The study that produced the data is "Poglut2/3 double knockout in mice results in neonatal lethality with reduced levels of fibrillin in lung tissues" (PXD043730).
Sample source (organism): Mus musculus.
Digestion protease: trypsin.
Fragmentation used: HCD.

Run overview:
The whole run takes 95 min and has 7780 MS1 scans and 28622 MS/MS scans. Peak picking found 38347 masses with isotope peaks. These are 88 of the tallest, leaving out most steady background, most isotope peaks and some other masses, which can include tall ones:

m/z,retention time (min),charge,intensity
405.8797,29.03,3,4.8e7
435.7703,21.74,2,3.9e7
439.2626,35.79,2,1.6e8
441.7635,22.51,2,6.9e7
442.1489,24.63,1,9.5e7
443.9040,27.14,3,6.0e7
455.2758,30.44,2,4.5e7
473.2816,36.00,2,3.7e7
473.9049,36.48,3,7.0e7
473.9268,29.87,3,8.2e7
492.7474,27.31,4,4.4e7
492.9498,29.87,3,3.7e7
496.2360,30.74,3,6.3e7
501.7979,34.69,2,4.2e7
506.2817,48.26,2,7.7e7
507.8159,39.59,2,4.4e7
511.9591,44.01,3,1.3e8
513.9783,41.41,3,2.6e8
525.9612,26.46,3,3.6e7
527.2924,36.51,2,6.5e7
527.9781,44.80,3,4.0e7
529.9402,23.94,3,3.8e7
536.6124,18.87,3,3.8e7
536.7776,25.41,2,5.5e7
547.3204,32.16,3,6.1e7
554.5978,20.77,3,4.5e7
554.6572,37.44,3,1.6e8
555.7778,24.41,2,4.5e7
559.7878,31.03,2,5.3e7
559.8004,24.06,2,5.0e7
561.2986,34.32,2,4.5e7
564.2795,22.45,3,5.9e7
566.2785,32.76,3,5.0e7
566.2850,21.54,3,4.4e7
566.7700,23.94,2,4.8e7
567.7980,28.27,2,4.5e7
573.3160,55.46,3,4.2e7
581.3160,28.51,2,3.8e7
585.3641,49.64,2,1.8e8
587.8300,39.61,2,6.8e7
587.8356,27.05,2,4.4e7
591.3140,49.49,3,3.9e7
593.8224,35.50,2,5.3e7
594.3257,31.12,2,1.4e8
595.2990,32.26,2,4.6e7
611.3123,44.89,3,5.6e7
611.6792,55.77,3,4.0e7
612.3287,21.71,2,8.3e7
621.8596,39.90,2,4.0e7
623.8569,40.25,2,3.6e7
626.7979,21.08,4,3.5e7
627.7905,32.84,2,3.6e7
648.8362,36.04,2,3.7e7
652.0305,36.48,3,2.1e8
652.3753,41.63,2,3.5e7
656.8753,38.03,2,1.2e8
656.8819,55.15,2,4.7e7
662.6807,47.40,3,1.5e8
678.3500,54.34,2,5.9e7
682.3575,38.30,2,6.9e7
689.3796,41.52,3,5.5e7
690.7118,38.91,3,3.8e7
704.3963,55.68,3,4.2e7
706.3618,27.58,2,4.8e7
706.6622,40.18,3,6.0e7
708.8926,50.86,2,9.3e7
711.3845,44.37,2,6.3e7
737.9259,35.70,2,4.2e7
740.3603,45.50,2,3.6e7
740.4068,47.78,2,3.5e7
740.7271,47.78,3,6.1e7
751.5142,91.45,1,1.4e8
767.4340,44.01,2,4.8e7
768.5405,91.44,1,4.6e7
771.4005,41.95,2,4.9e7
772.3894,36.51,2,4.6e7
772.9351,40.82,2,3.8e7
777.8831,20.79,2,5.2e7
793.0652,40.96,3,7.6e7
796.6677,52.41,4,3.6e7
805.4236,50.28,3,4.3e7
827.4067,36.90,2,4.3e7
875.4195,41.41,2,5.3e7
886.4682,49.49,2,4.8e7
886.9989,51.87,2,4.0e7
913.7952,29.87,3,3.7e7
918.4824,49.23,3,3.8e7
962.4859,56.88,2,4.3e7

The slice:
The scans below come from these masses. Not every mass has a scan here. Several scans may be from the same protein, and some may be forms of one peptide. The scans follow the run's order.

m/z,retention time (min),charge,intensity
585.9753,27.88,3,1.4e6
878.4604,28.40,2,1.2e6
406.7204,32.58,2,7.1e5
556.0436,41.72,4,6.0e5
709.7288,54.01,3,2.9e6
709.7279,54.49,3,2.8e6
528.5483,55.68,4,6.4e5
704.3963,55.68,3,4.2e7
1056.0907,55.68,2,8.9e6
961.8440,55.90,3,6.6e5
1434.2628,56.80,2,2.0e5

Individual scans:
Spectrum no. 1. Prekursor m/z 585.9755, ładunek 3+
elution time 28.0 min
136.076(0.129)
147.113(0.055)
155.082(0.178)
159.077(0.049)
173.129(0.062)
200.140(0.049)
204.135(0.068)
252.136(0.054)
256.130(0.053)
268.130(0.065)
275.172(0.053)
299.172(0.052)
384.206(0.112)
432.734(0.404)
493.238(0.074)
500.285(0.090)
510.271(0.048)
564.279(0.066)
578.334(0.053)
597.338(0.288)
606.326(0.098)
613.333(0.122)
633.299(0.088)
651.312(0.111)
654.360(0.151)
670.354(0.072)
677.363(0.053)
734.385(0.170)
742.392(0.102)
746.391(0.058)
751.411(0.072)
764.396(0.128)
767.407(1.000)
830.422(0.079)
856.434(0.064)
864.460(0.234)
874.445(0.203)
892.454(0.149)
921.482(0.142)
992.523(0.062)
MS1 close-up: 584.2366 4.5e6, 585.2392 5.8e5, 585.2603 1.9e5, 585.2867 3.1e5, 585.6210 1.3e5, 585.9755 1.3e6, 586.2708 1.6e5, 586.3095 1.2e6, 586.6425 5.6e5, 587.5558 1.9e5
Peak annotations: 147.11 [y(1)], 155.08 [int. GP], 159.08 [b(2)], 204.14 [y(2)], 252.14 [int. GPP], 256.13 [b(3)], 268.13 [int. GPP[Oxidation]], 275.17 [y(3)], 299.17 [y(7)^2+], 384.21 [y(9)^2+], 432.73 [y(10)^2+], 500.29 [y(6)], 597.34 [y(7)], 633.30 [b(8)-H2O], 651.31 [b(8)], 654.36 [y(8)], 746.39 [b(9)-H2O], 764.40 [b(9)], 767.41 [y(9)], 864.46 [y(10)], 874.45 [b(11)-H2O], 892.45 [b(11)], 921.48 [y(11)], 992.52 [y(12)]
Proposed peptide: TGPPGPSGIAGPP[Oxidation]GPPGAAGK, 0.70

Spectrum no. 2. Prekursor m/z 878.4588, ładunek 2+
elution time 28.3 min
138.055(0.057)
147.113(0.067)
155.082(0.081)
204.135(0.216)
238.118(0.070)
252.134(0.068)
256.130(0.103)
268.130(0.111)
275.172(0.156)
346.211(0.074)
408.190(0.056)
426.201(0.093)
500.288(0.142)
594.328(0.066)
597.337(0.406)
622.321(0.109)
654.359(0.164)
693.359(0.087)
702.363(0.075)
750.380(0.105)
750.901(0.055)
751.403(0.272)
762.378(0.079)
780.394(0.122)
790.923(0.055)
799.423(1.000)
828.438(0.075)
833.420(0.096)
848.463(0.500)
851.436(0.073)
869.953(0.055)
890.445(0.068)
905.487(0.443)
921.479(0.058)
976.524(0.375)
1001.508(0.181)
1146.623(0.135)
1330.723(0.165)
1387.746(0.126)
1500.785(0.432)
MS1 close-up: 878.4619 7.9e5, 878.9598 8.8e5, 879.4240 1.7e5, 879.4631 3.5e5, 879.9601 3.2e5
Peak annotations: 147.11 [y(1)], 155.08 [int. GP], 204.14 [y(2)], 238.12 [b(3)-H2O], 252.13 [int. GPP], 256.13 [b(3)], 268.13 [int. GPP[Oxidation]], 275.17 [y(3)], 346.21 [y(4)], 408.19 [b(5)-H2O], 426.20 [b(5)], 500.29 [y(6)], 597.34 [y(7)], 654.36 [y(8)], 750.90 [y(18)^2+], 751.40 [y(9)], 762.38 [b(9)-H2O], 780.39 [b(9)], 799.42 [y(19)^2+], 833.42 [b(10)-H2O], 848.46 [y(10)], 851.44 [b(10)], 869.95 [p-NH3^2+], 890.45 [b(11)-H2O], 905.49 [y(11)], 976.52 [y(12)], 1146.62 [y(14)], 1330.72 [y(16)], 1387.75 [y(17)], 1500.79 [y(18)]
Proposed peptide: TGPP[Oxidation]GPSGIAGPPGPPGAAGK, 0.75

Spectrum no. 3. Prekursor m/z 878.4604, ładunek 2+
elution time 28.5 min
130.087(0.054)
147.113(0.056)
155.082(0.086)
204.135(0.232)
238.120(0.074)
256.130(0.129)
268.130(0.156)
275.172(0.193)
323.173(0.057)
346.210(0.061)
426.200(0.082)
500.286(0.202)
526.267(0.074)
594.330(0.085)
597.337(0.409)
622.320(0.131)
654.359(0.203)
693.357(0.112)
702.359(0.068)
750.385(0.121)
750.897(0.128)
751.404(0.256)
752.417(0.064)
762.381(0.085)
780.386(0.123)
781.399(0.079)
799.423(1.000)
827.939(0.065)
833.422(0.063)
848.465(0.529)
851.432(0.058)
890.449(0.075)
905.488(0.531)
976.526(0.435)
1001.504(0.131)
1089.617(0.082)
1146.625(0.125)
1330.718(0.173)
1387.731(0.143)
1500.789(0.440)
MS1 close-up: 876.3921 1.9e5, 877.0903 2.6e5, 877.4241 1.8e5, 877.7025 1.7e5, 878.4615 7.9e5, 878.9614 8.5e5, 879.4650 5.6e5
Peak annotations: 130.09 [y(1)-NH3], 147.11 [y(1)], 155.08 [int. GP], 204.14 [y(2)], 238.12 [b(3)-H2O], 256.13 [b(3)], 268.13 [int. GPP[Oxidation]], 275.17 [y(3)], 323.17 [int. AGPP], 346.21 [y(4)], 426.20 [b(5)], 500.29 [y(6)], 597.34 [y(7)], 654.36 [y(8)], 750.90 [y(18)^2+], 762.38 [b(9)-H2O], 780.39 [b(9)], 799.42 [y(19)^2+], 827.94 [y(20)^2+], 833.42 [b(10)-H2O], 848.47 [y(10)], 851.43 [b(10)], 905.49 [y(11)], 976.53 [y(12)], 1089.62 [y(13)], 1146.63 [y(14)], 1330.72 [y(16)], 1387.73 [y(17)], 1500.79 [y(18)]
Proposed peptide: TGPP[Oxidation]GPSGIAGPPGPPGAAGK, 0.75

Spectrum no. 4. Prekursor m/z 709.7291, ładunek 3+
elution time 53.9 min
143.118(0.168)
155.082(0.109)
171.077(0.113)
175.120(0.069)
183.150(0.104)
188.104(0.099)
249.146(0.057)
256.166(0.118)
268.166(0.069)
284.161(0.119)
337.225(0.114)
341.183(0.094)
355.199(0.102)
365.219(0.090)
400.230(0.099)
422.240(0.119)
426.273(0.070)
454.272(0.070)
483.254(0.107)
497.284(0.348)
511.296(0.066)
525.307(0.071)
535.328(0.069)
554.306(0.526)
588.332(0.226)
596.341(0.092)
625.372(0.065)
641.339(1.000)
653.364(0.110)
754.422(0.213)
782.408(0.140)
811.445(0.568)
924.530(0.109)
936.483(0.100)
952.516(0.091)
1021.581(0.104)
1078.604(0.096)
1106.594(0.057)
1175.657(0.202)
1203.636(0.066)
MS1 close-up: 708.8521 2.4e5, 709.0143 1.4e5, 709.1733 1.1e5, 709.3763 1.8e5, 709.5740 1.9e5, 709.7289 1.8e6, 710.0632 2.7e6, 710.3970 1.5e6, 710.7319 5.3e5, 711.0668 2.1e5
Peak annotations: 143.12 [a(2)], 155.08 [int. PG], 171.08 [int. P[Oxidation]G], 175.12 [y(1)], 249.15 [y(5)^2+], 256.17 [a(3)], 268.17 [int. GPL], 284.16 [b(3)], 341.18 [b(4)], 355.20 [int. P[Oxidation]GIA], 365.22 [int. PGPL], 400.23 [y(4)], 422.24 [int. PGPLG], 426.27 [a(5)], 454.27 [b(5)], 483.25 [int. P[Oxidation]GIAGA], 497.28 [y(5)], 511.30 [y(11)^2+], 525.31 [b(6)], 535.33 [int. PGPLGI], 554.31 [y(6)], 588.33 [y(13)^2+], 625.37 [a(8)], 641.34 [y(7)], 653.36 [b(8)], 754.42 [y(8)], 811.45 [y(9)], 924.53 [y(10)], 952.52 [b(11)], 1021.58 [y(11)], 1078.60 [y(12)], 1106.59 [b(13)], 1175.66 [y(13)], 1203.64 [b(14)]
Proposed peptide: GLP[Oxidation]GIAGALGEPGPLGISGPPGAR, 0.70

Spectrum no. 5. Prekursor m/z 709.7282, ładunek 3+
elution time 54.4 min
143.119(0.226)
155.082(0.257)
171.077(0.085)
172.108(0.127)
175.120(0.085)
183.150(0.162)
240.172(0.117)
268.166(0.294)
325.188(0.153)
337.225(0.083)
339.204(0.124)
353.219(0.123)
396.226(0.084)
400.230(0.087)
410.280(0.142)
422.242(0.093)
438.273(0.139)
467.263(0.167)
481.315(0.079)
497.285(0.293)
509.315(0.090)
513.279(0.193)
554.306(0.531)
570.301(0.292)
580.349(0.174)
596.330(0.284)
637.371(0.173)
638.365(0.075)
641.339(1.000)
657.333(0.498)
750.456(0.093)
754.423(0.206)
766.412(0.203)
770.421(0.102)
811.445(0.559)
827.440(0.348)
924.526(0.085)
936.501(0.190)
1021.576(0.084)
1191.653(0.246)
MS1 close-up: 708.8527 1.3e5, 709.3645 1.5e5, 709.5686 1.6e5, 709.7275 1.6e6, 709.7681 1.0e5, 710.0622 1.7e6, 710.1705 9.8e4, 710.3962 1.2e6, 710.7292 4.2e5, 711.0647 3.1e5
Peak annotations: 143.12 [a(2)], 155.08 [int. PG], 171.08 [int. P[Oxidation]G], 175.12 [y(1)], 240.17 [a(3)], 268.17 [b(3)], 325.19 [b(4)], 339.20 [int. PGIA], 396.23 [int. PGIAG], 400.23 [y(4)], 410.28 [a(5)], 438.27 [b(5)], 467.26 [int. PGIAGA], 481.32 [a(6)], 497.29 [y(5)], 509.32 [b(6)], 554.31 [y(6)], 596.33 [y(13)^2+], 637.37 [b(8)], 641.34 [y(7)], 750.46 [b(9)], 754.42 [y(8)], 811.45 [y(9)], 924.53 [y(10)], 1021.58 [y(11)], 1191.65 [y(13)]
Proposed peptide: GLPGIAGALGEP[Oxidation]GPLGISGPPGAR, 0.70

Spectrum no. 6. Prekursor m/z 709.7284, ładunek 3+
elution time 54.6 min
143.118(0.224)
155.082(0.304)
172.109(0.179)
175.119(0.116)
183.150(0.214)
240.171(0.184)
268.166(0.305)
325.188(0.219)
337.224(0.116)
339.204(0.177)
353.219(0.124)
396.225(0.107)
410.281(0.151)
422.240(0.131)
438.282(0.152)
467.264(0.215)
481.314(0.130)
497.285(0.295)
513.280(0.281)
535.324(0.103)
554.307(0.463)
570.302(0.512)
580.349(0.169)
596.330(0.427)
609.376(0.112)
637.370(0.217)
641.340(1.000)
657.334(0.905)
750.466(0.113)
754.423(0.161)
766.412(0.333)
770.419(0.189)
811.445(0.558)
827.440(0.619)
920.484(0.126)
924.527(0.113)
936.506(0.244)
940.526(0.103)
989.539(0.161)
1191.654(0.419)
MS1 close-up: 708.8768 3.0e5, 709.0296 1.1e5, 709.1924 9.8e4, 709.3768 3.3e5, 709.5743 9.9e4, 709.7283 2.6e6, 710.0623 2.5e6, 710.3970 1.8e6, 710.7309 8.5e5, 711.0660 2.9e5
Peak annotations: 143.12 [a(2)], 155.08 [int. PG], 175.12 [y(1)], 240.17 [a(3)], 268.17 [b(3)], 325.19 [b(4)], 339.20 [int. PGIA], 396.23 [int. PGIAG], 422.24 [int. PGPLG], 467.26 [int. PGIAGA], 513.28 [y(5)], 535.32 [int. PGPLGI], 570.30 [y(6)], 596.33 [y(13)^2+], 609.38 [a(8)], 637.37 [b(8)], 657.33 [y(7)], 770.42 [y(8)], 827.44 [y(9)], 940.53 [y(10)], 1191.65 [y(13)]
Proposed peptide: GLPGIAGALGEPGPLGISGPP[Oxidation]GAR, 0.40; or GLPGIAGALGEP[Oxidation]GPLGISGPPGAR, 0.30

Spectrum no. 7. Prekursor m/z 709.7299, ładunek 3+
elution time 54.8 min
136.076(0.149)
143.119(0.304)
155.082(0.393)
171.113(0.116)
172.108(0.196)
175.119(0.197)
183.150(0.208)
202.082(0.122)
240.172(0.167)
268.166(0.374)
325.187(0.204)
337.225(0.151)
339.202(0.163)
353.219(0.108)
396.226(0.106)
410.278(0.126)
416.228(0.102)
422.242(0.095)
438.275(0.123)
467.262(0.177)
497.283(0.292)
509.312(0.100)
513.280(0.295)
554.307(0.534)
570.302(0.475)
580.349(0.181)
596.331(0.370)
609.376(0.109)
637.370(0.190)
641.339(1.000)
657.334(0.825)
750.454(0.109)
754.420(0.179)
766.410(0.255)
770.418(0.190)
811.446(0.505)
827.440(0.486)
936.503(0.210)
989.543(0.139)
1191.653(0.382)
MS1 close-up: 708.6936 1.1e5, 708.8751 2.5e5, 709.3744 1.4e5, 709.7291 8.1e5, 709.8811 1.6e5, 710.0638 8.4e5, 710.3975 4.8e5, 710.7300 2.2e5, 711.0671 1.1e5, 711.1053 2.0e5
Peak annotations: 143.12 [a(2)], 155.08 [int. PG], 171.11 [b(2)], 175.12 [y(1)], 240.17 [a(3)], 268.17 [b(3)], 325.19 [b(4)], 339.20 [int. PGIA], 396.23 [int. PGIAG], 410.28 [a(5)], 416.23 [y(4)], 422.24 [int. PGPLG], 438.28 [b(5)], 467.26 [int. PGIAGA], 509.31 [b(6)], 513.28 [y(5)], 570.30 [y(6)], 596.33 [y(13)^2+], 609.38 [a(8)], 637.37 [b(8)], 657.33 [y(7)], 750.45 [b(9)], 770.42 [y(8)], 827.44 [y(9)], 1191.65 [y(13)]
Proposed peptide: GLPGIAGALGEPGPLGISGPP[Oxidation]GAR, 0.70

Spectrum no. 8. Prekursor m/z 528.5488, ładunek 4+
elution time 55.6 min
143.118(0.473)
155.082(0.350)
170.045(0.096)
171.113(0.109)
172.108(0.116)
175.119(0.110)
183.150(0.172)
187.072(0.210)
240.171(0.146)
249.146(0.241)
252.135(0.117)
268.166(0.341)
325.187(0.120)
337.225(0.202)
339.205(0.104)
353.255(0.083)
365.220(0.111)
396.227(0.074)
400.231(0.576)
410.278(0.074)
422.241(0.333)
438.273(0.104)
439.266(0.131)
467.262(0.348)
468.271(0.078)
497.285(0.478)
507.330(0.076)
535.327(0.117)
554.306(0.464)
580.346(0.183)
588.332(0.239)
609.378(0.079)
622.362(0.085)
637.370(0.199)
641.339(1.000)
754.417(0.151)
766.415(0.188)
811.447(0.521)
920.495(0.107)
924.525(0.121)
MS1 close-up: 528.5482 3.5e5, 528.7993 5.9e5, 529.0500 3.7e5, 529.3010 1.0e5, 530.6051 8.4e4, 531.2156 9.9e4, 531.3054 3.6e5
Peak annotations: 143.12 [a(2)], 155.08 [int. PG], 171.11 [b(2)], 175.12 [y(1)], 187.07 [int. GE], 240.17 [a(3)], 249.15 [y(5)^2+], 252.14 [int. PGP], 268.17 [b(3)], 325.19 [b(4)], 339.21 [int. PGIA], 365.22 [int. PGPL], 396.23 [int. PGIAG], 400.23 [y(4)], 410.28 [a(5)], 422.24 [int. PGPLG], 438.27 [b(5)], 467.26 [int. PGIAGA], 497.29 [y(5)], 535.33 [int. PGPLGI], 554.31 [y(6)], 588.33 [y(13)^2+], 609.38 [a(8)], 637.37 [b(8)], 641.34 [y(7)], 754.42 [y(8)], 811.45 [y(9)], 924.53 [y(10)]
Proposed peptide: GLPGIAGALGEPGPLGISGPPGAR, 0.99

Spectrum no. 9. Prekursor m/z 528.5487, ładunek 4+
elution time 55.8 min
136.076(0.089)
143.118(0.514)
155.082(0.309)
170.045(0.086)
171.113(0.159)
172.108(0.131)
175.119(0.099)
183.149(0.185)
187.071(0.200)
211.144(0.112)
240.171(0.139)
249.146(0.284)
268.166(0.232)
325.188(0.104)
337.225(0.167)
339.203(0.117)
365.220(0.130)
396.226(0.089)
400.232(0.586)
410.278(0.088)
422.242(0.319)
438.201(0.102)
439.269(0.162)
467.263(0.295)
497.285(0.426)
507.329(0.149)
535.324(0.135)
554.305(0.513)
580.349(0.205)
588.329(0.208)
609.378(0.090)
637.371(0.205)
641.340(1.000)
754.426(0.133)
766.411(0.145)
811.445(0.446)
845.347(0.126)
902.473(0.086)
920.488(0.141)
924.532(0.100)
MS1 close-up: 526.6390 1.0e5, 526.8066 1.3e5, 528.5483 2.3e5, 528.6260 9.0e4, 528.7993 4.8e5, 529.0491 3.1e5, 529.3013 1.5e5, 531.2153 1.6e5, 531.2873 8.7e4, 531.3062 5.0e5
Same precursor as scan 8 and at about the same time. Recurring here: that scan's y(5), y(5)^2+, y(6), y(7), y(8), y(9), y(10) and y(13)^2+.
Peak annotations: 143.12 [a(2)], 155.08 [int. PG], 171.11 [b(2)], 175.12 [y(1)], 183.15 [int. LP-CO], 187.07 [int. GE], 211.14 [int. LP], 240.17 [a(3)], 249.15 [y(5)^2+], 268.17 [b(3)], 325.19 [b(4)], 339.20 [int. PGIA], 365.22 [int. PGPL], 396.23 [int. PGIAG], 400.23 [y(4)], 422.24 [int. PGPLG], 467.26 [int. PGIAGA], 497.29 [y(5)], 535.32 [int. PGPLGI], 554.31 [y(6)], 588.33 [y(13)^2+], 609.38 [a(8)], 637.37 [b(8)], 641.34 [y(7)], 754.43 [y(8)], 811.45 [y(9)], 924.53 [y(10)]
Proposed peptide: GLPGIAGALGEPGPLGISGPPGAR, 0.99

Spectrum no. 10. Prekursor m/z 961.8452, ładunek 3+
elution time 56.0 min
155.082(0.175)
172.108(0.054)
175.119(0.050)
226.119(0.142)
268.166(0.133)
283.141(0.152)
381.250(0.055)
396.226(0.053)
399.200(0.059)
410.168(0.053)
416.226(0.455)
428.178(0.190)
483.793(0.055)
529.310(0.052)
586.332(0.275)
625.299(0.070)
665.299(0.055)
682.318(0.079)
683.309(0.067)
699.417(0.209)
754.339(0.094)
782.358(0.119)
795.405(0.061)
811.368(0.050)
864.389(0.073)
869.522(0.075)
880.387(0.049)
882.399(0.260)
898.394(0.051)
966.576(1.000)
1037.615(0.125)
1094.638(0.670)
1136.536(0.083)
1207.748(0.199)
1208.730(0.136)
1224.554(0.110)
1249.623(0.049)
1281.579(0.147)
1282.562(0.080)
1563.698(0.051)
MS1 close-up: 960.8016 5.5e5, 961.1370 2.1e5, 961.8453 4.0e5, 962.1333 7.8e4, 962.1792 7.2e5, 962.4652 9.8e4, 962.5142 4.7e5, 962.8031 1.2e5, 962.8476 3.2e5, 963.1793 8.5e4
Peak annotations: 155.08 [b(2)], 175.12 [y(1)], 226.12 [int. PQ], 268.17 [int. PGI], 283.14 [int. GPQ], 381.25 [int. PGIL], 396.23 [int. PQGL], 399.20 [y(4)-NH3], 410.17 [b(5)-H2O], 416.23 [y(4)], 428.18 [b(5)], 483.79 [y(10)^2+], 529.31 [y(5)], 586.33 [y(6)], 683.31 [b(8)], 699.42 [y(7)], 754.34 [b(9)], 811.37 [b(10)], 864.39 [b(11)-H2O], 869.52 [y(9)], 882.40 [b(11)], 966.58 [y(10)], 1037.62 [y(11)], 1094.64 [y(12)], 1224.55 [b(15)], 1281.58 [b(16)], 1563.70 [b(19)]
Proposed peptide: GPSGEPGTAGAP[Oxidation]GTAGPQGLLGAPGILGLPGSR, 0.70

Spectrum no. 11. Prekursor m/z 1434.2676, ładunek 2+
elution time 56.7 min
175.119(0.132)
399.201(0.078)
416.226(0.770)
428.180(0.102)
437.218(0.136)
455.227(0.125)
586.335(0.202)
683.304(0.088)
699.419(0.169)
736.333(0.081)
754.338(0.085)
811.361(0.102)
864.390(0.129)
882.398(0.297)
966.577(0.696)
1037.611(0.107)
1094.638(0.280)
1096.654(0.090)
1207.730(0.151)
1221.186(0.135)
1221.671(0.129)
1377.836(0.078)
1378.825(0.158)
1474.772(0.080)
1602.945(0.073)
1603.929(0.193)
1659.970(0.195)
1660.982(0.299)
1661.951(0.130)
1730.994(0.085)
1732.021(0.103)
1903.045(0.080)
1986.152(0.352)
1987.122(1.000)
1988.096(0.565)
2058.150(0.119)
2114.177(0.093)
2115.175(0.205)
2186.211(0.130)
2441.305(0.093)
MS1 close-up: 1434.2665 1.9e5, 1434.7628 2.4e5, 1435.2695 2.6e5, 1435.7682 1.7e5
Peak annotations: 175.12 [y(1)], 399.20 [y(4)-NH3], 416.23 [y(4)], 428.18 [b(5)], 455.23 [int. PGTAGA], 586.34 [y(6)], 683.30 [b(8)], 699.42 [y(7)], 736.33 [b(9)-H2O], 754.34 [b(9)], 811.36 [b(10)], 864.39 [b(11)-H2O], 882.40 [b(11)], 966.58 [y(10)], 1037.61 [y(11)], 1094.64 [y(12)], 1207.73 [y(13)], 1377.84 [y(15)], 1602.95 [y(17)], 1659.97 [y(18)], 1660.98 [y(18) isotope], 1730.99 [y(19)], 1986.15 [y(22)], 2114.18 [y(24)], 2115.18 [y(24) isotope]
Proposed peptide: GPSGEPGTAGAPGTAGPQGLLGAPGILGLPGSR, 0.99

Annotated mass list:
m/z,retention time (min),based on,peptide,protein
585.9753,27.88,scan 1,TGPPGPSGIAGPP[Oxidation]GPPGAAGK (uncertain),"Col1a2, if the peptide is right"
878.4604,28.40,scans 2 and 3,TGPP[Oxidation]GPSGIAGPPGPPGAAGK (uncertain),"Col1a2, if the peptide is right"
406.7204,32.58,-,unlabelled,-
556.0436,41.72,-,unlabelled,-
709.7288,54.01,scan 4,GLP[Oxidation]GIAGALGEPGPLGISGPPGAR (uncertain),"Col1a2, if the peptide is right"
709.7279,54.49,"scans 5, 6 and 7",GLPGIAGALGEP[Oxidation]GPLGISGPPGAR (uncertain),"Col1a2, if the peptide is right"
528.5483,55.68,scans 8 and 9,GLPGIAGALGEPGPLGISGPPGAR,Col1a2
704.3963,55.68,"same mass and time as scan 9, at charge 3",GLPGIAGALGEPGPLGISGPPGAR,Col1a2
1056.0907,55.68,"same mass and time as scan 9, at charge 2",GLPGIAGALGEPGPLGISGPPGAR,Col1a2
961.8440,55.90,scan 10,GPSGEPGTAGAP[Oxidation]GTAGPQGLLGAPGILGLPGSR (uncertain),"Col1a2, if the peptide is right"
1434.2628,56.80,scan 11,GPSGEPGTAGAPGTAGPQGLLGAPGILGLPGSR,Col1a2

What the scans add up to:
- Scans 8, 9 and 11: 2 peptides of Collagen alpha-2(I) chain (Col1a2, Q01149). These scans cover residues 853-885 and 889-912 of its 1372 residues. Scans 1, 2, 3, 4, 5, 6, 7 and 10 may belong here too.